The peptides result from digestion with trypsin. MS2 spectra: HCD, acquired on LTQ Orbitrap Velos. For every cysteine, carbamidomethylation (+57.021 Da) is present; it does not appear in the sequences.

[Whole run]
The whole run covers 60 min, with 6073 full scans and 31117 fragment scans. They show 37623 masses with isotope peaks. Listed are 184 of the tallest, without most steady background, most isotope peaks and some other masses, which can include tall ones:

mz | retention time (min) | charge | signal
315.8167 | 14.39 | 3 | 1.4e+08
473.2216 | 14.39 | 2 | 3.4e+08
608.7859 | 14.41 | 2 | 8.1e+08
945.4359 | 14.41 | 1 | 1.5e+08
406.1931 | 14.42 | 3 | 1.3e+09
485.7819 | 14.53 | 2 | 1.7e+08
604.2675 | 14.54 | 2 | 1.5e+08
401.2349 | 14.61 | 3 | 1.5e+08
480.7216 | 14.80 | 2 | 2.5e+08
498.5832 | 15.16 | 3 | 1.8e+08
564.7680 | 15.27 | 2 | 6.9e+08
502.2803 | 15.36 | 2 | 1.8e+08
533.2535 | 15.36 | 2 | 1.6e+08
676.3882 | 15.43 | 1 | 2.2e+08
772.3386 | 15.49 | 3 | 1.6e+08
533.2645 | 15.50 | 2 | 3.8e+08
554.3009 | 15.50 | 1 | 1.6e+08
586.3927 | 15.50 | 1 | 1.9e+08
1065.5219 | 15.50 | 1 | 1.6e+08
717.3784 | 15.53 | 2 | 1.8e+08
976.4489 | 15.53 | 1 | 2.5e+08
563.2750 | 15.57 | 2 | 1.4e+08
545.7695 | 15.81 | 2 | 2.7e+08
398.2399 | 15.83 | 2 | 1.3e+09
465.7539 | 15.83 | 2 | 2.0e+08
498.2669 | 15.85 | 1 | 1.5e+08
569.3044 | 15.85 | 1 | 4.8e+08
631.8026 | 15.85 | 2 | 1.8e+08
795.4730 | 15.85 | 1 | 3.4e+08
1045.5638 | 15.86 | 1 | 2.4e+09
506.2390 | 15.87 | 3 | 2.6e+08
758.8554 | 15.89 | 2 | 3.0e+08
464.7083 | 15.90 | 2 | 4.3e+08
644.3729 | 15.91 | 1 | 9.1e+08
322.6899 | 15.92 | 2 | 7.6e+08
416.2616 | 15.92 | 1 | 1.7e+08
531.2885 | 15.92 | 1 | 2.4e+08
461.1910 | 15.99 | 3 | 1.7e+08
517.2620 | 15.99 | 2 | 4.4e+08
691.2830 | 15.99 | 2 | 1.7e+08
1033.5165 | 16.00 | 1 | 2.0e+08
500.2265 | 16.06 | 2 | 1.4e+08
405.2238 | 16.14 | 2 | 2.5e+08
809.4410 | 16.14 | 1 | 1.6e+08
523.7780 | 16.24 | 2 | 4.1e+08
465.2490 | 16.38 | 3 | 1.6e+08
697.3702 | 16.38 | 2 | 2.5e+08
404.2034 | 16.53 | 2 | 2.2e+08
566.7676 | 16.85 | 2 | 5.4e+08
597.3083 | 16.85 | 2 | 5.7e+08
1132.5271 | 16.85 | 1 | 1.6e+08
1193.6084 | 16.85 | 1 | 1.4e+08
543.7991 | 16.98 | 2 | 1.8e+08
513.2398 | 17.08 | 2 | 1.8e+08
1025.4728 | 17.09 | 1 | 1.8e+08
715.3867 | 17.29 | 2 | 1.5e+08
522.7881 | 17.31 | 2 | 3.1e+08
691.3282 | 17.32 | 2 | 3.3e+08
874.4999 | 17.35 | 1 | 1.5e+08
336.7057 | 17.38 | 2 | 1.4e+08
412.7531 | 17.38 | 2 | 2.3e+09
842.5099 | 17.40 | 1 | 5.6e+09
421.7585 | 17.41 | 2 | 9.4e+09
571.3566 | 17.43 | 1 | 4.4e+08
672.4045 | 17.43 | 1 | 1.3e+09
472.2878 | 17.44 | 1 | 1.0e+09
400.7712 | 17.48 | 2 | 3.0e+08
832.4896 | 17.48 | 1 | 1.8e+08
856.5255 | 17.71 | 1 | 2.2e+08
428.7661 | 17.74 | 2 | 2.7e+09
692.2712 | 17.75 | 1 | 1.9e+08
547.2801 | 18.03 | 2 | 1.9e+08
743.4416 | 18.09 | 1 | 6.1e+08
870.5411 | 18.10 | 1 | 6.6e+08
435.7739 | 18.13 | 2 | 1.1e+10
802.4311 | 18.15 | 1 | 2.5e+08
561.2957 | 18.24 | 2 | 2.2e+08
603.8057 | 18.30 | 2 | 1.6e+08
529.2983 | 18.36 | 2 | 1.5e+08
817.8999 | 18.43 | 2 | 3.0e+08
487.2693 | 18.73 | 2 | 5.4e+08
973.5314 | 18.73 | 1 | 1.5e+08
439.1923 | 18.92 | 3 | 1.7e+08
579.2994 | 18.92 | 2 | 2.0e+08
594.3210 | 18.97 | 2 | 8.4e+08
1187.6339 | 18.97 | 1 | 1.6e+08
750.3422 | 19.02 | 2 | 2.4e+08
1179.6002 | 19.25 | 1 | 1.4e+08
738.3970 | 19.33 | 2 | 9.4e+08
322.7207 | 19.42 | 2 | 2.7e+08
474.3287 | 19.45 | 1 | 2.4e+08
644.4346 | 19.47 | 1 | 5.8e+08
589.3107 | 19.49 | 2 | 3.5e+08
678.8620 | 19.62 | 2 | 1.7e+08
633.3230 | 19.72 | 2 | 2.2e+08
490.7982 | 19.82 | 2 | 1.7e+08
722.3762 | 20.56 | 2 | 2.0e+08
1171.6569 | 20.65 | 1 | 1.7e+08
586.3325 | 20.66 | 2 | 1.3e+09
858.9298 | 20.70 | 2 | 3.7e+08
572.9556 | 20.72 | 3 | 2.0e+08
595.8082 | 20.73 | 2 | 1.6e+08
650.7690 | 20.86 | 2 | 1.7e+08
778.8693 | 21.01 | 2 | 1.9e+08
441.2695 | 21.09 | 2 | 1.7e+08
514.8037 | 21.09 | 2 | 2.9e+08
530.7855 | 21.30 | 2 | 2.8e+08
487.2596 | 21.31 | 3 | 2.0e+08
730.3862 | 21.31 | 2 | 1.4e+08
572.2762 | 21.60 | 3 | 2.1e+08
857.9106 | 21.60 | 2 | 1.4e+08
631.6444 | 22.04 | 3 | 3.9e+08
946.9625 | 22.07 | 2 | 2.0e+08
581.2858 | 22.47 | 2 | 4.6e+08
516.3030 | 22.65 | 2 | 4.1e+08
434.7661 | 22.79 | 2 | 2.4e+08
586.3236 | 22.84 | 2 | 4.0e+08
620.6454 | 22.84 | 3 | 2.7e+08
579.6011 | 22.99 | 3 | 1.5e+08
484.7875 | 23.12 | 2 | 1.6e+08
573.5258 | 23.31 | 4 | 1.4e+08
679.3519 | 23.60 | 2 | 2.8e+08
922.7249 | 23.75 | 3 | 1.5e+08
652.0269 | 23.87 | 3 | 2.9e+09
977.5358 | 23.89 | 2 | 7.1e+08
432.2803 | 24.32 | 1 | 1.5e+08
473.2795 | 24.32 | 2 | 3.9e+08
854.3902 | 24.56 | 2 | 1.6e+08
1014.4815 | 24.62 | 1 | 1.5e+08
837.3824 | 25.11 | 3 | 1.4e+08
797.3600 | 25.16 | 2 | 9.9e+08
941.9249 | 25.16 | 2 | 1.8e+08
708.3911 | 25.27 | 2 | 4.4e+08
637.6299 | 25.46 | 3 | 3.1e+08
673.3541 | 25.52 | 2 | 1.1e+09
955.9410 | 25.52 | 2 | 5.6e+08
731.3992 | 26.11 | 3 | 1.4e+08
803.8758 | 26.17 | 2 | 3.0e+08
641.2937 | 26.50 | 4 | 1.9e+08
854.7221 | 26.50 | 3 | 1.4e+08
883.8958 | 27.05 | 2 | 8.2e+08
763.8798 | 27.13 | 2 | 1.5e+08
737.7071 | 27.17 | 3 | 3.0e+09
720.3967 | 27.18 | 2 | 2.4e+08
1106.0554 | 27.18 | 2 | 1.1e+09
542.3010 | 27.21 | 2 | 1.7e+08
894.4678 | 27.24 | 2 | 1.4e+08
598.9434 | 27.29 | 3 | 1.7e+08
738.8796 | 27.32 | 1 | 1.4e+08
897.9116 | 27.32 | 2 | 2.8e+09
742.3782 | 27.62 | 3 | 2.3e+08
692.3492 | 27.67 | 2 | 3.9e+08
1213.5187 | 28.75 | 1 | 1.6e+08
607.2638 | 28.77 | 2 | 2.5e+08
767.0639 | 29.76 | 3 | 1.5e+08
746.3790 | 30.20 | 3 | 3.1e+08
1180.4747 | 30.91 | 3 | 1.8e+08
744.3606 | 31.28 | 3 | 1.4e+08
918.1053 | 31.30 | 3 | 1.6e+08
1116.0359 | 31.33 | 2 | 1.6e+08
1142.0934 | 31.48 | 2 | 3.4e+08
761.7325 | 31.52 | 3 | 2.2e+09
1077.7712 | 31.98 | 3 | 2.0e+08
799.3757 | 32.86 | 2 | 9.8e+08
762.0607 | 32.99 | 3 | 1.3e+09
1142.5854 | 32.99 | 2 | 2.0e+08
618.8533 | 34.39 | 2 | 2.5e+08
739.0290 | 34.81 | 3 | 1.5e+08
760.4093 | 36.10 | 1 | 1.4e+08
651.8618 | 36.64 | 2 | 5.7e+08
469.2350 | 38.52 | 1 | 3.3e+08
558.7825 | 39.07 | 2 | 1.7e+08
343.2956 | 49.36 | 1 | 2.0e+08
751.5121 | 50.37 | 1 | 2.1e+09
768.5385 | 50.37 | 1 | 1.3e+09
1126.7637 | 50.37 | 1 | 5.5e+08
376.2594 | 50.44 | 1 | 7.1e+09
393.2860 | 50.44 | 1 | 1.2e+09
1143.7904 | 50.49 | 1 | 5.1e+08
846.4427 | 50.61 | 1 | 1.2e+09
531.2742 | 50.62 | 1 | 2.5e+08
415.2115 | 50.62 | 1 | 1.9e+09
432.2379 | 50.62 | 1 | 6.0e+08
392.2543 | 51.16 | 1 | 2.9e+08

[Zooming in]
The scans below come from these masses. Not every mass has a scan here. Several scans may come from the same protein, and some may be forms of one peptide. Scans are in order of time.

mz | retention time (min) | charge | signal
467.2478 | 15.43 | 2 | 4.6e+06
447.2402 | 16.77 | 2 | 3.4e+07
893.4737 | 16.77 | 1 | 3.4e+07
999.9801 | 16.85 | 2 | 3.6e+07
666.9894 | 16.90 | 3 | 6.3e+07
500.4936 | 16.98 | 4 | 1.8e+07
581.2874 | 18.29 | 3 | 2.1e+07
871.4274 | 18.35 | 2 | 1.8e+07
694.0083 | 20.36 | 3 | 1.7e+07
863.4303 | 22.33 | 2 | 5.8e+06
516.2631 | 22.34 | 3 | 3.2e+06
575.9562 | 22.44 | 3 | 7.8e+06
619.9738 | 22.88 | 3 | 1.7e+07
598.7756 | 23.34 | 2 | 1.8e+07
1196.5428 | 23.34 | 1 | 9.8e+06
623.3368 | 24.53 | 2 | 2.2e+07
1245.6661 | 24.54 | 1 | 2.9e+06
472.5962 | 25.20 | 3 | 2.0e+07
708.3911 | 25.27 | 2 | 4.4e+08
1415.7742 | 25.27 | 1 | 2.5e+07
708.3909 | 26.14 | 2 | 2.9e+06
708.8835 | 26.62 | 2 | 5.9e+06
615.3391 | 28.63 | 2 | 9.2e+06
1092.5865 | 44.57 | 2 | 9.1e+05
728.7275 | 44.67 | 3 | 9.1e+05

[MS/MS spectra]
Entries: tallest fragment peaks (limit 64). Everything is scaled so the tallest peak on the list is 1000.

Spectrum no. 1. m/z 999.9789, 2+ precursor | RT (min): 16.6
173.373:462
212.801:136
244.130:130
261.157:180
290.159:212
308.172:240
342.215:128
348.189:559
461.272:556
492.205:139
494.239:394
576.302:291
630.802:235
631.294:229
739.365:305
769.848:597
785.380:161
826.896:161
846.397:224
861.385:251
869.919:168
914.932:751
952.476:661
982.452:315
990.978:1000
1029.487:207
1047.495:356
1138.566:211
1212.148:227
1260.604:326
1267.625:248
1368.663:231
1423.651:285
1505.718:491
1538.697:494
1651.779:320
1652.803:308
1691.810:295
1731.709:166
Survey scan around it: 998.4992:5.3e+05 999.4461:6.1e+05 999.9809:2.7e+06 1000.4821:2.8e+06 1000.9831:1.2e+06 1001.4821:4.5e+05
Annotation: y2 (261.157); y3 (348.189); y4 (461.272); y5 (576.302); y6 (739.365); y9 (952.476); y11 (1138.566); y12 (1267.625); y13 (1368.663); y14 (1505.718); y16 (1691.810); y16^2 (846.397); y17^2 (914.932); b3 (308.172); b5 (494.239); b6 (631.294); b8 (861.385); b10 (1047.495); b13 (1260.604); b13^2 (630.802); b14 (1423.651); b15 (1538.697); b15^2 (769.848); b16 (1651.779); b17^2 (869.919); y2-NH3 (244.130); b3-H2O (290.159); b10-H2O (1029.487); precursor-H2O^2 (990.978)
Proposed peptide: GIHGEHTESVGGVYDISNK
How sure: very strong
Lower-ranked matches: n/a

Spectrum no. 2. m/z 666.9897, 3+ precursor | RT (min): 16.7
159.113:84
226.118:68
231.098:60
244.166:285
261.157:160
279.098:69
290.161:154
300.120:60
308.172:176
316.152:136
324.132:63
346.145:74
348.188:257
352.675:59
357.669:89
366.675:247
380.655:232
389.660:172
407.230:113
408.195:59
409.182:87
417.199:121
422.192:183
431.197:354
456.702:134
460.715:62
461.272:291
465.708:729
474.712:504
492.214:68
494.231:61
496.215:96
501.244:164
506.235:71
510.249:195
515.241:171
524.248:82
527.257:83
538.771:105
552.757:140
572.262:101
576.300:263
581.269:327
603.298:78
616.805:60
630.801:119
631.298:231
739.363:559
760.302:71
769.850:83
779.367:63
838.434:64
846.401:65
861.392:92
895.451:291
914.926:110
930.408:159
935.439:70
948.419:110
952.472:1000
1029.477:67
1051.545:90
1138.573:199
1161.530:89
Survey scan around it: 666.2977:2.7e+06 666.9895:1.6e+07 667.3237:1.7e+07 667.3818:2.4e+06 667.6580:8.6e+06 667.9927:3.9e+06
The same neutral mass as scan 1, in a different charge state and at about the same time. Shared peaks include that scan's y3, y4, y5, y6, y9, y11, y16^2 and y17^2.
Annotation: y2 (261.157); y3 (348.188); y4 (461.272); y5 (576.300); y6 (739.363); y7 (838.434); y8 (895.451); y9 (952.472); y10 (1051.545); y11 (1138.573); y16^2 (846.401); y17^2 (914.926); b3 (308.172); b5 (494.231); b6 (631.298); b6^2 (316.152); b7^2 (366.675); b8 (861.392); b8^2 (431.197); b9 (948.419); b9^2 (474.712); b10^2 (524.248); b11^2 (552.757); b12 (1161.530); b12^2 (581.269); b13^2 (630.801); b15^2 (769.850); y9-NH3 (935.439); b3-H2O (290.161); b7-H2O^2 (357.669); b8-H2O^2 (422.192); b9-H2O (930.408); b9-H2O^2 (465.708); b10-H2O (1029.477); b10-H2O^2 (515.241); b12-H2O^2 (572.262); a6 (603.298); int(TE) (231.098); int(YD) (279.098); int(HGE) (324.132); int(TESV) (417.199)
Proposed peptide: GIHGEHTESVGGVYDISNK
How sure: very strong
Lower-ranked matches: n/a

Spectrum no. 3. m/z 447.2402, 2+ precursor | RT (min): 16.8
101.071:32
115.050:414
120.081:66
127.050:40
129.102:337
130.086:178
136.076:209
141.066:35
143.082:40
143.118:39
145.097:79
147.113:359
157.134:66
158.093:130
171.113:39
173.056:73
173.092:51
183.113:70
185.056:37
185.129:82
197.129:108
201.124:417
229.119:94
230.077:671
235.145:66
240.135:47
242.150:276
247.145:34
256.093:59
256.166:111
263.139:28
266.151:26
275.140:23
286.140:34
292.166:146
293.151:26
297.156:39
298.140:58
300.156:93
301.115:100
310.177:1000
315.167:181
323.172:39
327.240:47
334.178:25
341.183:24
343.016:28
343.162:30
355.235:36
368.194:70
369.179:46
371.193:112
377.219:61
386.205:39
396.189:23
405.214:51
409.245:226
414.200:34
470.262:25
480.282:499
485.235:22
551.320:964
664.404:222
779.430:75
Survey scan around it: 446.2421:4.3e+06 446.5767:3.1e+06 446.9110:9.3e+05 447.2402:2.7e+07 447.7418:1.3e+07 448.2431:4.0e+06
Annotation: y1 (147.113); y2 (310.177); y3 (409.245); y4 (480.282); y5 (551.320); y6 (664.404); y7 (779.430); b2 (115.050); b3 (230.077); b4 (343.162); b5 (414.200); b6 (485.235); y1-H2O (129.102); y1-NH3 (130.086); y2-H2O (292.166); y2-NH3 (293.151); b5-H2O (396.189); a4 (315.167); a5 (386.205); int(AA) (143.082); int(AV-CO) (143.118); int(LA-CO) (157.134); int(AV) (171.113); int(GD) (173.056); int(LA) (185.129); int(DL-CO) (201.124); int(DL) (229.119); int(VY-CO) (235.145); int(AAV) (242.150); int(LAA) (256.166); int(VY) (263.139); int(GDL) (286.140); int(DLA) (300.156); int(AVY) (334.178); int(LAAV) (355.235); int(DLAA) (371.193); int(AAVY) (405.214); imm Y (136.076)
Proposed peptide: GGDLAAVYK
How sure: very strong
Lower-ranked matches: n/a

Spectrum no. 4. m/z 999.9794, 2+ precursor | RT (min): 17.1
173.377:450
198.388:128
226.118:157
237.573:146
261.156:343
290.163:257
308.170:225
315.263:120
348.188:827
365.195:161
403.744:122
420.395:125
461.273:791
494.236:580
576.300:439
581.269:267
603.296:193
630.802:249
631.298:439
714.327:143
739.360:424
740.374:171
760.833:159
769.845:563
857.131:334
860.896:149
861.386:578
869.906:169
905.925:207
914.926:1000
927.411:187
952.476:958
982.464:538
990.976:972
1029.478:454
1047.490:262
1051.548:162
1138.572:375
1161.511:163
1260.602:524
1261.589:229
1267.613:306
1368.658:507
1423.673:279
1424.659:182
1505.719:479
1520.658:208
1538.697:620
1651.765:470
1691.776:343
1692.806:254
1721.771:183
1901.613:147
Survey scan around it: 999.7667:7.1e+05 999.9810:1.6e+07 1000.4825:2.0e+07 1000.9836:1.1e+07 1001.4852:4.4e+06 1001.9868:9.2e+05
Same precursor as scan 1. Shared peaks include that scan's y6, y9, y11, y12, y13, y14, y16 and y17^2.
Annotation: y2 (261.156); y3 (348.188); y4 (461.273); y5 (576.300); y6 (739.360); y9 (952.476); y10 (1051.548); y11 (1138.572); y12 (1267.613); y13 (1368.658); y14 (1505.719); y16 (1691.776); y17^2 (914.926); b3 (308.170); b4 (365.195); b5 (494.236); b6 (631.298); b8 (861.386); b10 (1047.490); b12 (1161.511); b12^2 (581.269); b13 (1260.602); b13^2 (630.802); b14 (1423.673); b15 (1538.697); b15^2 (769.845); b16 (1651.765); b17^2 (869.906); y17-H2O^2 (905.925); b3-H2O (290.163); b7-H2O (714.327); b10-H2O (1029.478); b15-H2O (1520.658); b15-H2O^2 (760.833); b17-H2O^2 (860.896); precursor-H2O^2 (990.976)
Proposed peptide: GIHGEHTESVGGVYDISNK
How sure: very strong
Lower-ranked matches: n/a

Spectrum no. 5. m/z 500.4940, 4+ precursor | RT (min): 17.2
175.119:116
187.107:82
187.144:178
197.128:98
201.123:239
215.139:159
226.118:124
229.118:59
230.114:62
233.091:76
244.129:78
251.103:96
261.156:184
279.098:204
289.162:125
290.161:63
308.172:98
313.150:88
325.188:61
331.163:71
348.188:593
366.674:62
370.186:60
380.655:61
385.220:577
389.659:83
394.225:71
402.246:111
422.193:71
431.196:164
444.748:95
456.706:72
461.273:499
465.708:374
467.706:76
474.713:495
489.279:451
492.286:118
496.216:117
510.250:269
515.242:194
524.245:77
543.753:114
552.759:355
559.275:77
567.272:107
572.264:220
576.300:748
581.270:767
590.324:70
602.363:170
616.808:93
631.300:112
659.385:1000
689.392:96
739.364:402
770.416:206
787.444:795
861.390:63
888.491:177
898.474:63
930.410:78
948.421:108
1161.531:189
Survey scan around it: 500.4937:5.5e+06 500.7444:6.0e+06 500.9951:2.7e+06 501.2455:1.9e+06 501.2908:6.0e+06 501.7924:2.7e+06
Same neutral mass as scan 2, in a different charge state. Shared peaks include that scan's b11^2, b12, b12^2, y2, y3, y4, y5 and y6.
Annotation: y2 (261.156); y3 (348.188); y4 (461.273); y5 (576.300); y6 (739.364); y6^2 (370.186); b3 (308.172); b6 (631.300); b7^2 (366.674); b8 (861.390); b8^2 (431.196); b9 (948.421); b9^2 (474.713); b10^2 (524.245); b11^2 (552.759); b12 (1161.531); b12^2 (581.270); y2-NH3 (244.129); y3-NH3 (331.163); y5-NH3 (559.275); b3-H2O (290.161); b8-H2O^2 (422.193); b9-H2O (930.410); b9-H2O^2 (465.708); b10-H2O^2 (515.242); b11-H2O^2 (543.753); b12-H2O^2 (572.264); int(SV) (187.107); int(IS) (201.123); int(DI) (229.118); int(YD-CO) (251.103); int(YD) (279.098)
Proposed peptide: GIHGEHTESVGGVYDISNK
How sure: very strong
Lower-ranked matches: n/a

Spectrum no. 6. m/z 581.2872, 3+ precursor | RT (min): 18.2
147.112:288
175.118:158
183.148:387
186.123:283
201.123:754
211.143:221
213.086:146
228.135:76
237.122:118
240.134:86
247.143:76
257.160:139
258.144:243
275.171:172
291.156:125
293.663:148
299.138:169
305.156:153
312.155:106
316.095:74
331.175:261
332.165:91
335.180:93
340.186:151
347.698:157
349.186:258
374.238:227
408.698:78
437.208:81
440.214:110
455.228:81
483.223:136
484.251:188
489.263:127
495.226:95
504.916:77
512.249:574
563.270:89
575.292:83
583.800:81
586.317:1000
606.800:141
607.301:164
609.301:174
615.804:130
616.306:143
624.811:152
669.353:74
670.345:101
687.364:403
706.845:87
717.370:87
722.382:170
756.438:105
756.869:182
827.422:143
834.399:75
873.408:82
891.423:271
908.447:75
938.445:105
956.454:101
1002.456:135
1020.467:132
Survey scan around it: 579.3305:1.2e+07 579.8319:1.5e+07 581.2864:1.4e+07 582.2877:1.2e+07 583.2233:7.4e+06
Annotation: y1 (147.112); y2 (275.171); y3 (374.238); y4 (489.263); y5 (586.317); y5^2 (293.663); y6 (687.364); y7 (834.399); y8 (891.423); y9 (1020.467); y11^2 (615.804); b2 (186.123); b3 (349.186); b4 (512.249); b5 (609.301); b5^2 (305.156); b6 (722.382); b8 (908.447); y2-H2O (257.160); y2-NH3 (258.144); y6-H2O (669.353); y6-NH3 (670.345); y6-H2O^2 (335.180); y7-H2O^2 (408.698); y8-CH4SO (827.422); y8-H2O (873.408); y8-H2O^2 (437.208); y9-H2O (1002.456); y11-CH4SO^2 (583.800); y11-H2O^2 (606.800); b3-H2O (331.175); b4-NH3 (495.226); a4 (484.251); int(PL-CO) (183.148); int(PL) (211.143); int(PD) (213.086); int(VQ) (228.135); int(PDV) (312.155); int(PLE) (340.186); int(PDVQ) (440.214); int(KYY) (455.228); y11-H2O^2 iso1 (607.301); y11^2 iso1 (616.306)
Proposed peptide: GKYYPLEGM[Oxidation]TPDVQK
How sure: very strong
Lower-ranked matches: n/a

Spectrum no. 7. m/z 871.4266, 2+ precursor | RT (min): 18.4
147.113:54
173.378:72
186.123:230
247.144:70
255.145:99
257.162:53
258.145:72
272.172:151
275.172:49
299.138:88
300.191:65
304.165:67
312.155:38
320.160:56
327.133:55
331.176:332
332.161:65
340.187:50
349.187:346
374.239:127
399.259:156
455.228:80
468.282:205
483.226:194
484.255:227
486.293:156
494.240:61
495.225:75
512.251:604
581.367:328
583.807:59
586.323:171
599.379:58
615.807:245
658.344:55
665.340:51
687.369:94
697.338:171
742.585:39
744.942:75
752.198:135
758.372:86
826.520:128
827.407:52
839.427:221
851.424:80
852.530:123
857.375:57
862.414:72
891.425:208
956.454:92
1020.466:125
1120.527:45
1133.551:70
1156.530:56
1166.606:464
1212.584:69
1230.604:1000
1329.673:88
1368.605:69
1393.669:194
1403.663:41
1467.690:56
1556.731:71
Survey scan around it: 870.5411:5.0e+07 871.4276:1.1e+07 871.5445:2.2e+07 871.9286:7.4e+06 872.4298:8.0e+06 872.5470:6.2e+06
Same neutral mass as scan 6, in a different charge state and at about the same time. Shared peaks include that scan's y1, y2, y3, y5, y6, y8, y9 and y11^2.
Annotation: y1 (147.113); y2 (275.172); y3 (374.239); y5 (586.323); y6 (687.369); y8 (891.425); y9 (1020.466); y10 (1133.551); y11 (1230.604); y11^2 (615.807); y12 (1393.669); y12^2 (697.338); y13 (1556.731); b2 (186.123); b3 (349.187); b4 (512.251); b7 (851.424); b10 (1156.530); b12 (1368.605); b13 (1467.690); y2-H2O (257.162); y2-NH3 (258.145); y11-CH4SO (1166.606); y11-H2O (1212.584); y11-CH4SO^2 (583.807); y12-CH4SO (1329.673); y12-CH4SO^2 (665.340); b3-H2O (331.176); b3-NH3 (332.161); b4-H2O (494.240); b4-NH3 (495.225); a4 (484.255); precursor-CH4SO^2 (839.427); precursor-H2O^2 (862.414); int(YY-CO) (299.138); int(PDV) (312.155); int(YY) (327.133); int(PLE) (340.187); int(KYY) (455.228)
Proposed peptide: GKYYPLEGM[Oxidation]TPDVQK
How sure: very strong
Lower-ranked matches: n/a

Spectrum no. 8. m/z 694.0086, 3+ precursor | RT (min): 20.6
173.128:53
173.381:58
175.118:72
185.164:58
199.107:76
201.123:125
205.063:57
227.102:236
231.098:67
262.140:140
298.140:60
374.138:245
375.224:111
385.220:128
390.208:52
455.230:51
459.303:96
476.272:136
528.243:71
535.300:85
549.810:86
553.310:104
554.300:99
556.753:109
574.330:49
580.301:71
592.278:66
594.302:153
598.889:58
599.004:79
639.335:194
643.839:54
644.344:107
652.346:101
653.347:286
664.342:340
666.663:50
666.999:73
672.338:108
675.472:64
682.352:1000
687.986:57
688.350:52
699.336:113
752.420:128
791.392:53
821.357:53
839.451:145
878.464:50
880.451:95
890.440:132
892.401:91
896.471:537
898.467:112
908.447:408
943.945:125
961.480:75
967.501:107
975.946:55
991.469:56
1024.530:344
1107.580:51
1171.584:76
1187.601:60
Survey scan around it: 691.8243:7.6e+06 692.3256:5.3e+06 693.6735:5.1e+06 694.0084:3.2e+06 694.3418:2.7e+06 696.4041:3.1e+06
Annotation: no ion series assigned
Proposed peptide: no confident match

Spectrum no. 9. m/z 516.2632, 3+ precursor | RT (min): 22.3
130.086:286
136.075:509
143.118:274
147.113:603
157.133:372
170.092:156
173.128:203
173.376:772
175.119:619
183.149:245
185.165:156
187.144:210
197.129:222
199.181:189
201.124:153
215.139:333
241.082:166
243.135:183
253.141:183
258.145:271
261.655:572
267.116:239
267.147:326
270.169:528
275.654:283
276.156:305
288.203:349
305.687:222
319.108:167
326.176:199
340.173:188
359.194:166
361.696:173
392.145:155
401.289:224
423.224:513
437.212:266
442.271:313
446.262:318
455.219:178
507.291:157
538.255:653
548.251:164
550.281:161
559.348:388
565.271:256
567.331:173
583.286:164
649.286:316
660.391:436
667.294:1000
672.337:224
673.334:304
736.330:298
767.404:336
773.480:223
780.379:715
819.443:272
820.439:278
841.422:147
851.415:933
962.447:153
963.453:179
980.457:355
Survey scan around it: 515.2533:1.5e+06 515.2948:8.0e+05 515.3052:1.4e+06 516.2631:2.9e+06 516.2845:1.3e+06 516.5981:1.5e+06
Annotation: y1 (147.113); y2 (276.156); y3 (423.224); y4 (538.255); y5 (667.294); y6 (780.379); y7 (851.415); y8 (980.457); b5 (567.331); b7 (767.404); y1-NH3 (130.086); y2-H2O (258.145); y5-H2O (649.286); y8-H2O (962.447); b4-NH3 (437.212); b5-NH3^2 (275.654); b6-NH3^2 (340.173); int(EDF) (392.145); y8-H2O iso1 (963.453)
Proposed peptide: PKNNLEALEDFEK
How sure: very strong
Lower-ranked matches: n/a

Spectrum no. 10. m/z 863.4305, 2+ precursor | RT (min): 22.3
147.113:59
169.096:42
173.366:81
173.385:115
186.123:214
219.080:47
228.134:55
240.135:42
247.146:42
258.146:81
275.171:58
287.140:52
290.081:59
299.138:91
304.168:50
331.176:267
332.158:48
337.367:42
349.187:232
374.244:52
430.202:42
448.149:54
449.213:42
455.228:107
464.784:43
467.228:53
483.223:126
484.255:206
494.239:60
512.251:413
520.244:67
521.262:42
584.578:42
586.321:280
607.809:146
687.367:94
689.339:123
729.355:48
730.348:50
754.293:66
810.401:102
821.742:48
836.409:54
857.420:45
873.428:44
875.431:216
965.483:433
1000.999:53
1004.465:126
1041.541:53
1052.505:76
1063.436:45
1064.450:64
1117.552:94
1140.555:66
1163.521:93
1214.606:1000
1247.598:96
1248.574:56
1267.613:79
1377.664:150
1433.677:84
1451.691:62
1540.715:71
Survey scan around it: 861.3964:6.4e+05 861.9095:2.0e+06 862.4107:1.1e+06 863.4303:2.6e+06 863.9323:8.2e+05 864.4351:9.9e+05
Relative to scan 7, this peptide measures about 15.99 Da lighter. Recurring here: that scan's b2, b3, b4, y1, y2, y3, y5 and y6. Moved by the same mass: scan 7's b10 to 1140.555, b13 to 1451.691, y8 to 875.431, y9 to 1004.465, y10 to 1117.552.
Annotation: y1 (147.113); y2 (275.171); y3 (374.244); y5 (586.321); y6 (687.367); y8 (875.431); y9 (1004.465); y10 (1117.552); y11 (1214.606); y11^2 (607.809); y12 (1377.664); y12^2 (689.339); y13 (1540.715); b2 (186.123); b3 (349.187); b4 (512.251); b9^2 (520.244); b10 (1140.555); b13 (1451.691); y2-NH3 (258.146); y8-H2O (857.420); b2-NH3 (169.096); b3-H2O (331.176); b3-NH3 (332.158); b4-H2O (494.239); b13-H2O (1433.677); a4 (484.255); int(VQ) (228.134); int(KYY) (455.228)
Proposed peptide: GKYYPLEGMTPDVQK
How sure: very strong
Lower-ranked matches: n/a

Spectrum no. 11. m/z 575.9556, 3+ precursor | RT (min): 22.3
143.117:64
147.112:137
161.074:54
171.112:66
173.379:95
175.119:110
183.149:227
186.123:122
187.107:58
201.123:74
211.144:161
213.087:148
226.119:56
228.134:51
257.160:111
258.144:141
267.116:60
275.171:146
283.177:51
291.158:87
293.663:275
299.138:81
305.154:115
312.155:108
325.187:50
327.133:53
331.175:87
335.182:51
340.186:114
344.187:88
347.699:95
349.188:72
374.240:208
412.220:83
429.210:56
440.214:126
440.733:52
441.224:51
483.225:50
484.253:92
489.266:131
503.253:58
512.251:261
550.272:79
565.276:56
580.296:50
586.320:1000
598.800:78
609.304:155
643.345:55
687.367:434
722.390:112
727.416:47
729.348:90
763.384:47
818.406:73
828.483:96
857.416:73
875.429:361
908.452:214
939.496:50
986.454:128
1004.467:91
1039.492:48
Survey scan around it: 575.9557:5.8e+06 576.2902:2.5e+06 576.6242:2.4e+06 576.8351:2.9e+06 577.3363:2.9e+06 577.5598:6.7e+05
The same neutral mass as scan 10, at another charge and at about the same time. Shared peaks include that scan's b4, y1, y2, y3, y5, y6, y8 and y9.
Annotation: y1 (147.112); y2 (275.171); y3 (374.240); y4 (489.266); y5 (586.320); y5^2 (293.663); y6 (687.367); y6^2 (344.187); y7 (818.406); y8 (875.429); y9 (1004.467); b2 (186.123); b3 (349.188); b4 (512.251); b5 (609.304); b5^2 (305.154); b6 (722.390); b8 (908.452); b9 (1039.492); y2-H2O (257.160); y2-NH3 (258.144); y6-H2O^2 (335.182); y8-H2O (857.416); y8-H2O^2 (429.210); y9-H2O (986.454); y10-H2O^2 (550.272); y11-H2O^2 (598.800); b3-H2O (331.175); a4 (484.253); int(PL-CO) (183.149); int(PL) (211.144); int(PD) (213.087); int(VQ) (228.134); int(YY-CO) (299.138); int(PDV) (312.155); int(YY) (327.133); int(PLE) (340.186); int(PDVQ) (440.214); int(YPLE) (503.253)
Proposed peptide: GKYYPLEGMTPDVQK
How sure: very strong
Lower-ranked matches: n/a

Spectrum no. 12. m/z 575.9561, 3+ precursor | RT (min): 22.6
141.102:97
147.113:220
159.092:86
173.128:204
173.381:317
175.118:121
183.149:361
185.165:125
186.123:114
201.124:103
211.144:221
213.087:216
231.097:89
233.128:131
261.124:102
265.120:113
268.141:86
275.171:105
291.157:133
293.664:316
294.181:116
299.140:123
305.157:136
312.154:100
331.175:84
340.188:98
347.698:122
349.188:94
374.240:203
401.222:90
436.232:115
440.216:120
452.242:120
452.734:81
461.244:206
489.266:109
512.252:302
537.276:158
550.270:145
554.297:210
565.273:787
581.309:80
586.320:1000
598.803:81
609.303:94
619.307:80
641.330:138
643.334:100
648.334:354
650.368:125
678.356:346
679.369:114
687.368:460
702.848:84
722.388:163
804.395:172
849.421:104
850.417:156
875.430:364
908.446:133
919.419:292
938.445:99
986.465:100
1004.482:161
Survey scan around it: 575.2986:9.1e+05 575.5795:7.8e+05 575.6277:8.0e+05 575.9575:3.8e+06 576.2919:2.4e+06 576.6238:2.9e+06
Same neutral mass as scan 10, in a different charge state and at about the same time. The peaks in common include that scan's b4, y1, y2, y3, y5, y6, y8 and y9.
Annotation: y1 (147.113); y2 (275.171); y3 (374.240); y4 (489.266); y5 (586.320); y5^2 (293.664); y6 (687.368); y8 (875.430); y9 (1004.482); b2 (186.123); b3 (349.188); b4 (512.252); b5 (609.303); b5^2 (305.157); b6 (722.388); b8 (908.446); b11^2 (619.307); y9-H2O (986.465); y10-H2O^2 (550.270); y11-H2O^2 (598.803); b3-H2O (331.175); a5 (581.309); int(PDV) (312.154); int(PLE) (340.188); int(PDVQ) (440.216)
Proposed peptide: GKYYPLEGMTPDVQK
How sure: very strong
Lower-ranked matches: n/a

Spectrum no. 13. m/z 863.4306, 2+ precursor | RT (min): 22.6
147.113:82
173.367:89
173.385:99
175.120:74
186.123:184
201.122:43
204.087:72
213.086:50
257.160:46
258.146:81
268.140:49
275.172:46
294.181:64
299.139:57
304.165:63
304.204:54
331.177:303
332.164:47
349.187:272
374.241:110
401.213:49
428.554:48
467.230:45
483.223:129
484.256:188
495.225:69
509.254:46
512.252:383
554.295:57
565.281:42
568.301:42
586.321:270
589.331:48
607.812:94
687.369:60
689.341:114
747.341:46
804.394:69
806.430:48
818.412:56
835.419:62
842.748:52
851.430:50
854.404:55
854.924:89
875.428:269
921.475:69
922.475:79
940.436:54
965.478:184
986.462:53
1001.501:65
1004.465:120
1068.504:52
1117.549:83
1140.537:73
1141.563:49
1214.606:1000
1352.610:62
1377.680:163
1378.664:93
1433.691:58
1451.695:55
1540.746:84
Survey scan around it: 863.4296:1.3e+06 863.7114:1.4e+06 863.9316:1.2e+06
Same neutral mass as scan 12, at another charge and at about the same time. Recurring here: scan 12's b4, y1, y2, y3, y5, y6, y8 and y9.
Annotation: y1 (147.113); y2 (275.172); y3 (374.241); y5 (586.321); y6 (687.369); y7 (818.412); y8 (875.428); y9 (1004.465); y10 (1117.549); y11 (1214.606); y11^2 (607.812); y12 (1377.680); y12^2 (689.341); y13 (1540.746); b2 (186.123); b3 (349.187); b4 (512.252); b7 (851.430); b10 (1140.537); b12 (1352.610); b13 (1451.695); y2-H2O (257.160); y2-NH3 (258.146); y5-H2O (568.301); y9-H2O (986.462); b3-H2O (331.177); b3-NH3 (332.164); b4-NH3 (495.225); b13-H2O (1433.691); a4 (484.256); precursor-NH3^2 (854.924); int(PD) (213.086)
Proposed peptide: GKYYPLEGMTPDVQK
How sure: very strong
Lower-ranked matches: n/a

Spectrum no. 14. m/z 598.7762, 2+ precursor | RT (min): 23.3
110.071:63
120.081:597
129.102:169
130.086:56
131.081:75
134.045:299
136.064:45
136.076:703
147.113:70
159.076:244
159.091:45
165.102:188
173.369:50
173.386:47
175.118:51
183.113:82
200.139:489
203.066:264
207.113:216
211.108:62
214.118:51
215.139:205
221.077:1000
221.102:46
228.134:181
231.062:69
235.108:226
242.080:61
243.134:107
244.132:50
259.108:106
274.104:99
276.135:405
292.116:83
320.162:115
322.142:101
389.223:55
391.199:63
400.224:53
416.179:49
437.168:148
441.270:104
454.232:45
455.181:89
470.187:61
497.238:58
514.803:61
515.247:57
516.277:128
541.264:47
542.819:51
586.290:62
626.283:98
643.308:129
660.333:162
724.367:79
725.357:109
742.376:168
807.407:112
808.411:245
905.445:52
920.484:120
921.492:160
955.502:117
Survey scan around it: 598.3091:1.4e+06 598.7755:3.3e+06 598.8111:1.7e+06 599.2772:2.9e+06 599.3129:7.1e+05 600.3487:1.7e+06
Annotation: y1 (134.045); y2 (221.077); y3 (292.116); y4 (455.181); b2 (228.134); b6 (586.290); b7 (643.308); b8 (742.376); b9 (905.445); y2-H2O (203.066); y3-H2O (274.104); y4-H2O (437.168); b2-NH3 (211.108); b5-NH3 (470.187); b7-NH3 (626.283); b8-H2O (724.367); b8-NH3 (725.357); a2 (200.139); int(AS-CO) (131.081); int(AS) (159.076); int(YA-CO) (207.113); int(GVG) (214.118); int(YA) (235.108); int(SGV) (244.132); int(GVY) (320.162); int(YAS) (322.142); int(GVYA) (391.199); imm Y (136.076)
Proposed peptide: NLDSGVGVYASD
How sure: very strong
Lower-ranked matches: n/a

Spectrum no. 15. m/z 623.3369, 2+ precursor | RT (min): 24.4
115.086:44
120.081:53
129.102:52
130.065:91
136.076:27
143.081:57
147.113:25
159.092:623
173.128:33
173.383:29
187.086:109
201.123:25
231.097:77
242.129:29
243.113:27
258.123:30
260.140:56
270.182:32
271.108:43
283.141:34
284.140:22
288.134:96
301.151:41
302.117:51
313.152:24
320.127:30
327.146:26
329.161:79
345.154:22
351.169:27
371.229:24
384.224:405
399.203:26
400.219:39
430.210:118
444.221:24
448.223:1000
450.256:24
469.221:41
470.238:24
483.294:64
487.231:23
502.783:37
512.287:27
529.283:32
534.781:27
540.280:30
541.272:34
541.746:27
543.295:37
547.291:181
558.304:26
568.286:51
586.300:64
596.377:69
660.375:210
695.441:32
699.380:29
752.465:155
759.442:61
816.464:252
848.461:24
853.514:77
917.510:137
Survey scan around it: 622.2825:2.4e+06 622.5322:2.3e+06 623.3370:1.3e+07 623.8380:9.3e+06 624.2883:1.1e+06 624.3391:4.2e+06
Annotation: y1 (147.113); y3 (351.169); y4 (448.223); y5 (547.291); y6 (660.375); y7 (759.442); y8 (816.464); y9 (917.510); b2 (143.081); b3 (329.161); b4 (430.210); b5 (487.231); b6 (586.300); b7 (699.380); y1-H2O (129.102); y4-CH4SO (384.224); y5-CH4SO (483.294); y6-CH4SO (596.377); y7-CH4SO (695.441); y8-CH4SO (752.465); y8-NH3^2 (400.219); y9-CH4SO (853.514); y9-H2O^2 (450.256); y10-H2O^2 (543.295); b5-H2O (469.221); b6-H2O (568.286); a2 (115.086); a6 (558.304); int(AW) (258.123); int(WT-CO) (260.140); int(GVI) (270.182); int(WT) (288.134); int(PGM[Oxidation]) (302.117); int(WTG-H2O) (327.146); int(WTG) (345.154); int(TGVI) (371.229); int(WTGV) (444.221); imm W (159.092)
Proposed peptide: AAWTGVIVPGM[Oxidation]K
How sure: very strong
Lower-ranked matches: n/a

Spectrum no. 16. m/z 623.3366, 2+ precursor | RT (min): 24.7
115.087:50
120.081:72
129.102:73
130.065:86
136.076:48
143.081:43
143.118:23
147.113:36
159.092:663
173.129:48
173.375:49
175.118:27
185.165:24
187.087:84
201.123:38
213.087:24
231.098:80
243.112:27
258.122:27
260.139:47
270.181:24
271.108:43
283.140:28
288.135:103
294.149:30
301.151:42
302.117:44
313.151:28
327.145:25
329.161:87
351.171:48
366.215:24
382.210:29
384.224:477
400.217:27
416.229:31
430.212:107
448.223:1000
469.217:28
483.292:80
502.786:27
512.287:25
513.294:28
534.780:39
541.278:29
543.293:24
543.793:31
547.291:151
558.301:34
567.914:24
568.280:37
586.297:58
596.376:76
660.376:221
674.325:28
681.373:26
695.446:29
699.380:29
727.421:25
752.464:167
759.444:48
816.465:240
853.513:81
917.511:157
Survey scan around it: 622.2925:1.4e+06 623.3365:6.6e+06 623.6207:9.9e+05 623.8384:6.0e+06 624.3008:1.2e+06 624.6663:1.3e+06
Same precursor as scan 15 and at about the same time. The peaks in common include that scan's y1, y3, y4, y5, y6, y7, y8 and y9.
Annotation: y1 (147.113); y2 (294.149); y3 (351.171); y4 (448.223); y5 (547.291); y6 (660.376); y7 (759.444); y8 (816.465); y9 (917.511); b2 (143.081); b3 (329.161); b4 (430.212); b6 (586.297); b7 (699.380); y1-H2O (129.102); y4-CH4SO (384.224); y5-CH4SO (483.292); y6-CH4SO (596.376); y7-CH4SO (695.446); y8-CH4SO (752.464); y9-CH4SO (853.513); y10-H2O^2 (543.293); b5-H2O (469.217); b7-H2O (681.373); a2 (115.087); a6 (558.301); int(AW) (258.122); int(WT-CO) (260.139); int(GVI) (270.181); int(WT) (288.135); int(PGM[Oxidation]) (302.117); imm W (159.092); y10-H2O^2 iso1 (543.793)
Proposed peptide: AAWTGVIVPGM[Oxidation]K
How sure: very strong
Lower-ranked matches: n/a

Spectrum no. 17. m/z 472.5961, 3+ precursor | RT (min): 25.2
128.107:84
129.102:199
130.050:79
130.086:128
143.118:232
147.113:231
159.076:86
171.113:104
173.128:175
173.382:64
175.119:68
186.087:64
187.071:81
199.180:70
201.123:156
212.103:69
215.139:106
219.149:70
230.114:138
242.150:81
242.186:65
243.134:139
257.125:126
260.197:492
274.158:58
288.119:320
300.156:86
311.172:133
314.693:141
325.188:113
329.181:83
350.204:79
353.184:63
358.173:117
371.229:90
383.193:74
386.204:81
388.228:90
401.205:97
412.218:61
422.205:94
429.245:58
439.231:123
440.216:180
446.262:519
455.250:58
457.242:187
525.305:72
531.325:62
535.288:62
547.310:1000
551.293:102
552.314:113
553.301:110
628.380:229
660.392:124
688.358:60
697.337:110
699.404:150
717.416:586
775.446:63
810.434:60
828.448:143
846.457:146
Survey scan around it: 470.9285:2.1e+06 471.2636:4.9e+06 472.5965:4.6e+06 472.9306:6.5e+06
Annotation: y1 (147.113); y2 (260.197); y4 (446.262); y5 (547.310); y5^2 (274.158); y6 (660.392); y7 (717.416); y8 (846.457); b2 (201.123); b3 (329.181); b4 (386.204); b5 (457.242); y1-H2O (129.102); y1-NH3 (130.086); y2-H2O (242.186); y3-H2O (371.229); y7-H2O (699.404); y7-H2O^2 (350.204); y8-H2O (828.448); b3-H2O (311.172); b5-H2O (439.231); b5-NH3 (440.216); b6-H2O (552.314); b6-NH3 (553.301); a2 (173.128); a5 (429.245); int(GL-CO) (143.118); int(TG) (159.076); int(GL) (171.113); int(QG) (186.087); int(EG) (187.071); int(TQ-H2O) (212.103); int(LT) (215.139); int(TQ) (230.114); int(GAL) (242.150); int(LE) (243.134); int(QGA) (257.125); int(TGE) (288.119); int(LEG) (300.156); int(TQGA) (358.173); int(EGLT) (401.205)
Proposed peptide: VTQGALEGLTGELK
How sure: very strong
Lower-ranked matches: n/a

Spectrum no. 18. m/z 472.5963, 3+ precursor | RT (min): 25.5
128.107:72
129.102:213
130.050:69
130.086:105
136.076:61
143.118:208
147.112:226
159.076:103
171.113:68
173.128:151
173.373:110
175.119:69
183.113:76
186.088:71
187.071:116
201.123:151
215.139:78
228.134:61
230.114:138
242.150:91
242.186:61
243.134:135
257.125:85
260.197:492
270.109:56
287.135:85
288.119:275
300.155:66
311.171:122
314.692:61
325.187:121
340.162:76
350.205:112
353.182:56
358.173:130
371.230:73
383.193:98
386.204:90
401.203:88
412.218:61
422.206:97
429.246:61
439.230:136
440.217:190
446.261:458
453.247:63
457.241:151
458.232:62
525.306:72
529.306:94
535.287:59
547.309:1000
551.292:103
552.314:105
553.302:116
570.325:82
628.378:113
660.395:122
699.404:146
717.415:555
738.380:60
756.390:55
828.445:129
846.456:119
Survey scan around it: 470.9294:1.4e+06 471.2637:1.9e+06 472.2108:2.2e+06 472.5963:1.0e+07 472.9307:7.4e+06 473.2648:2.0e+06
The same precursor as scan 17 and at about the same time. The peaks in common include that scan's b5, y1, y2, y4, y5, y6, y7 and y8.
Annotation: y1 (147.112); y2 (260.197); y4 (446.261); y5 (547.309); y6 (660.395); y7 (717.415); y8 (846.456); b2 (201.123); b4 (386.204); b5 (457.241); b6 (570.325); b8 (756.390); y1-H2O (129.102); y1-NH3 (130.086); y2-H2O (242.186); y3-H2O (371.230); y7-H2O (699.404); y7-H2O^2 (350.205); y8-H2O (828.445); b2-H2O (183.113); b3-H2O (311.171); b5-H2O (439.230); b5-NH3 (440.217); b6-H2O (552.314); b6-NH3 (553.302); b8-H2O (738.380); a2 (173.128); a5 (429.246); int(GL-CO) (143.118); int(TG) (159.076); int(GL) (171.113); int(QG) (186.088); int(EG) (187.071); int(LT) (215.139); int(TQ) (230.114); int(GAL) (242.150); int(LE) (243.134); int(QGA) (257.125); int(TGE-H2O) (270.109); int(TQG) (287.135); int(TGE) (288.119); int(LEG) (300.155); int(TQGA) (358.173); int(EGLT) (401.203)
Proposed peptide: VTQGALEGLTGELK
How sure: very strong
Lower-ranked matches: n/a

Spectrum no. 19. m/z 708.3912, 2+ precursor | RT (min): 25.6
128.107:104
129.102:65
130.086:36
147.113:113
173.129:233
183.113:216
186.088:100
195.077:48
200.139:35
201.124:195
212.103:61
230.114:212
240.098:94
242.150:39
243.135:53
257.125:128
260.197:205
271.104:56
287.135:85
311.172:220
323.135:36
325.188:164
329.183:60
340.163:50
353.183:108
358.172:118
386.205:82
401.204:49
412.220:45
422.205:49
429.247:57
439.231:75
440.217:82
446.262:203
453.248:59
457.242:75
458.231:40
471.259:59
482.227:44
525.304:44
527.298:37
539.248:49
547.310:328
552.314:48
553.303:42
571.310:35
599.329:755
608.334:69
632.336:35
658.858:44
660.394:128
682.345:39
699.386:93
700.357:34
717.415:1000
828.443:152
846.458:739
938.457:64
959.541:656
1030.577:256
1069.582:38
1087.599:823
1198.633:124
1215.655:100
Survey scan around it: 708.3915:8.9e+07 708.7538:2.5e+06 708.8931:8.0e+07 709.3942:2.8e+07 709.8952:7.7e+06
Same neutral mass as scan 18, at another charge and at about the same time. The peaks in common include that scan's b5, y1, y2, y4, y5, y6, y7 and y8.
Annotation: y1 (147.113); y2 (260.197); y4 (446.262); y5 (547.310); y6 (660.394); y7 (717.415); y8 (846.458); y9 (959.541); y10 (1030.577); y11 (1087.599); y12 (1215.655); y12^2 (608.334); y13^2 (658.858); b2 (201.124); b3 (329.183); b4 (386.205); b5 (457.242); y1-H2O (129.102); y1-NH3 (130.086); y8-H2O (828.443); y11-H2O (1069.582); y12-NH3 (1198.633); y12-H2O^2 (599.329); b2-H2O (183.113); b3-H2O (311.172); b5-H2O (439.231); b5-NH3 (440.217); b6-H2O (552.314); b6-NH3 (553.303); b7-NH3 (682.345); a2 (173.129); a5 (429.247); precursor-H2O^2 (699.386); int(QG) (186.088); int(TQ-H2O) (212.103); int(TQ) (230.114); int(GAL) (242.150); int(LE) (243.135); int(QGA) (257.125); int(TQG) (287.135); int(TQGA) (358.172); int(EGLT) (401.204)
Proposed peptide: VTQGALEGLTGELK
How sure: very strong
Lower-ranked matches: n/a

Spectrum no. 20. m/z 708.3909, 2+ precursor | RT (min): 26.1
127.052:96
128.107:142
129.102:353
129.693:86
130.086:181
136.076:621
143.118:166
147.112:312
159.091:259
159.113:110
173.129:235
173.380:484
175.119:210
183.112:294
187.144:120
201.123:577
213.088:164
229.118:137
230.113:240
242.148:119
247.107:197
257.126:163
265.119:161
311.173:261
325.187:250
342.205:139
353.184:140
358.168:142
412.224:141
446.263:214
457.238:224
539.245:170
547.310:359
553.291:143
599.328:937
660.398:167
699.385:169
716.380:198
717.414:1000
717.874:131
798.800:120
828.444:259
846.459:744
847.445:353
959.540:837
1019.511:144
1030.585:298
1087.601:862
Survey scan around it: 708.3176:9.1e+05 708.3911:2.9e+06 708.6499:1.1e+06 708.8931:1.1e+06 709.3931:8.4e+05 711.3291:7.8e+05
Same neutral mass as scan 18, at another charge. The peaks in common include that scan's b2, b5, y1, y4, y5, y6, y7 and y8.
Annotation: y1 (147.112); y4 (446.263); y5 (547.310); y6 (660.398); y7 (717.414); y8 (846.459); y9 (959.540); y10 (1030.585); y11 (1087.601); b2 (201.123); b5 (457.238); y1-H2O (129.102); y1-NH3 (130.086); y8-H2O (828.444); y12-H2O^2 (599.328); b2-H2O (183.112); b3-H2O (311.173); b6-NH3 (553.291); a2 (173.129); precursor-H2O^2 (699.385); int(TQ) (230.113); int(GAL) (242.148); int(QGA) (257.126)
Proposed peptide: VTQGALEGLTGELK
How sure: very strong
Lower-ranked matches: n/a

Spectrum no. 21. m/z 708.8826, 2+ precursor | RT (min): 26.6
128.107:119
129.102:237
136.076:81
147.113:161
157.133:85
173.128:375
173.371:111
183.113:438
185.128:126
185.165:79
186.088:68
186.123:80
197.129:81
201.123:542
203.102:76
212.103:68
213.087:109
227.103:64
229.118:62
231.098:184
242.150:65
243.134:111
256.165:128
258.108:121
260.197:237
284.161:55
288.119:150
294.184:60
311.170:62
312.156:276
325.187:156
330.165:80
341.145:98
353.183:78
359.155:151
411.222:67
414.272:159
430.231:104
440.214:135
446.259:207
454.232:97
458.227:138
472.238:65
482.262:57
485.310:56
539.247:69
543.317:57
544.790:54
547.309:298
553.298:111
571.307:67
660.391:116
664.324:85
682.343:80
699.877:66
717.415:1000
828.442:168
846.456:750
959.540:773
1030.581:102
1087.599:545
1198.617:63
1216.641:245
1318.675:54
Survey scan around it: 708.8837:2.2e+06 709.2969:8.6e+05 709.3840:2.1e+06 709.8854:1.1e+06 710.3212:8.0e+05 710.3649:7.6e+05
Against scan 19, this peptide measures about 0.98 Da heavier. Recurring here: scan 19's y4, y5, y6, y7, y8, y9, y10 and y11. Moved by the same mass: that scan's b3 to 330.165, b5 to 458.227, y12 to 1216.641.
Annotation: y1 (147.113); y2 (260.197); y4 (446.259); y5 (547.309); y6 (660.391); y7 (717.415); y8 (846.456); y9 (959.540); y10 (1030.581); y11 (1087.599); y12 (1216.641); b2 (201.123); b3 (330.165); b5 (458.227); b6 (571.307); y1-H2O (129.102); y8-H2O (828.442); y12-H2O (1198.617); b2-H2O (183.113); b3-H2O (312.156); b5-H2O (440.214); b6-H2O (553.298); b7-H2O (682.343); a2 (173.128); a5 (430.231); a6 (543.317); precursor-H2O^2 (699.877); int(AL-CO) (157.133); int(AL) (185.128); int(TQ[Deamidated]-CO) (203.102); int(TQ[Deamidated]-H2O) (213.087); int(TQ[Deamidated]) (231.098); int(GAL) (242.150); int(LE) (243.134); int(Q[Deamidated]GA) (258.108); int(TQ[Deamidated]G) (288.119); int(TQ[Deamidated]GA) (359.155)
Proposed peptide: VTQ[Deamidated]GALEGLTGELK
How sure: very strong
Lower-ranked matches: n/a

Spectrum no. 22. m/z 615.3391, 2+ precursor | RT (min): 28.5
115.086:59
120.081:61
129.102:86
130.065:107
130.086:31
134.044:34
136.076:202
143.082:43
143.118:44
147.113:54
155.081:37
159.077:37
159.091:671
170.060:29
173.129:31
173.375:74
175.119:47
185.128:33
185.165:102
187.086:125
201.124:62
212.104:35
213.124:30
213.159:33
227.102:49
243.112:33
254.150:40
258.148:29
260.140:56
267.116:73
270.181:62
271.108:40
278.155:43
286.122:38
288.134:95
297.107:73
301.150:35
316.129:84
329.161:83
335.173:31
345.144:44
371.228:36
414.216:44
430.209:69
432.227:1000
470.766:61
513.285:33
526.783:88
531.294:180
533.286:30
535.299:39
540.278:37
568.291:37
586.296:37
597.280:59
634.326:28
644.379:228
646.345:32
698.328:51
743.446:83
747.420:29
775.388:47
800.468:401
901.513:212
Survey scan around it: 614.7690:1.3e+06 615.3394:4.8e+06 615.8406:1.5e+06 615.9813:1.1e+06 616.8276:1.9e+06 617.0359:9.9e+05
Relative to scan 16, the neutral mass is about 15.99 Da lighter. Shared peaks include scan 16's b2, b3, b4, b6 and y1. Shifted by that mass: that scan's y2 to 278.155, y3 to 335.173, y4 to 432.227, y5 to 531.294, y6 to 644.379.
Annotation: y1 (147.113); y2 (278.155); y3 (335.173); y4 (432.227); y5 (531.294); y6 (644.379); y7 (743.446); y8 (800.468); y9 (901.513); b2 (143.082); b3 (329.161); b4 (430.209); b6 (586.296); y1-H2O (129.102); y1-NH3 (130.086); y2-H2O (260.140); y4-H2O (414.216); y10-H2O^2 (535.299); b6-H2O (568.291); a2 (115.086); int(PG) (155.081); int(TG) (159.077); int(VI-CO) (185.165); int(VI) (213.159); int(VPG) (254.150); int(GVI) (270.181); int(PGM) (286.122); int(WT) (288.134); int(TGVI) (371.228); imm W (159.091)
Proposed peptide: AAWTGVIVPGMK
How sure: very strong
Lower-ranked matches: n/a

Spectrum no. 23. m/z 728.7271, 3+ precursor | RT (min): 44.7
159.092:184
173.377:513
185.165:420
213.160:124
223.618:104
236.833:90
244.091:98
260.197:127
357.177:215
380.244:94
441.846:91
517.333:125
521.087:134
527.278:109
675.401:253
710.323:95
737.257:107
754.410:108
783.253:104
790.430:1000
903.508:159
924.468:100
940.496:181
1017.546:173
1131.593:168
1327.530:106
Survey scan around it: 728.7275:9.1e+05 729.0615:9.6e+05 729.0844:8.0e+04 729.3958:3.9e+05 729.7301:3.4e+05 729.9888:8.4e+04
Annotation: y2 (260.197); y5 (517.333); y7 (675.401); y8 (790.430); y9 (903.508); y10 (1017.546); y11 (1131.593); b2 (213.160); b7 (754.410); b8 (940.496); a2 (185.165); int(NE) (244.091); int(INE) (357.177); imm W (159.092)
Proposed peptide: VINELANWINNIN[Deamidated]SASGILK
How sure: very strong
Lower-ranked matches: n/a

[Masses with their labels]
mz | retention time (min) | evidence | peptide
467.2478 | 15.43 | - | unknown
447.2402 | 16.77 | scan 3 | GGDLAAVYK
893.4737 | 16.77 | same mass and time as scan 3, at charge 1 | GGDLAAVYK
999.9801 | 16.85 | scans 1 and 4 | GIHGEHTESVGGVYDISNK
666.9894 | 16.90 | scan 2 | GIHGEHTESVGGVYDISNK
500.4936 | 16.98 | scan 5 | GIHGEHTESVGGVYDISNK
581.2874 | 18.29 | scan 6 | GKYYPLEGM[Oxidation]TPDVQK
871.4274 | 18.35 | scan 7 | GKYYPLEGM[Oxidation]TPDVQK
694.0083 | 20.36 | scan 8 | unknown
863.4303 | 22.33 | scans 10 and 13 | GKYYPLEGMTPDVQK
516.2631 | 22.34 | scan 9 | PKNNLEALEDFEK
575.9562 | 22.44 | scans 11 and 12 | GKYYPLEGMTPDVQK
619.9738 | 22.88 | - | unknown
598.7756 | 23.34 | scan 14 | NLDSGVGVYASD
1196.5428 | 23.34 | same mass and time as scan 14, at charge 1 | NLDSGVGVYASD
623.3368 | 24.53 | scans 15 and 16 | AAWTGVIVPGM[Oxidation]K
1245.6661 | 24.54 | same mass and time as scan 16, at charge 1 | AAWTGVIVPGM[Oxidation]K
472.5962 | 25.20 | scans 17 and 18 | VTQGALEGLTGELK
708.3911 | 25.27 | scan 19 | VTQGALEGLTGELK
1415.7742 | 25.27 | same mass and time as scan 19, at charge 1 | VTQGALEGLTGELK
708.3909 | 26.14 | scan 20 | VTQGALEGLTGELK
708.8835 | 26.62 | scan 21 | VTQ[Deamidated]GALEGLTGELK
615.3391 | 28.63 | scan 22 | AAWTGVIVPGMK
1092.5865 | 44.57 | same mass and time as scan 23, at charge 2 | VINELANWINNIN[Deamidated]SASGILK
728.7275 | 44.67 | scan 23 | VINELANWINNIN[Deamidated]SASGILK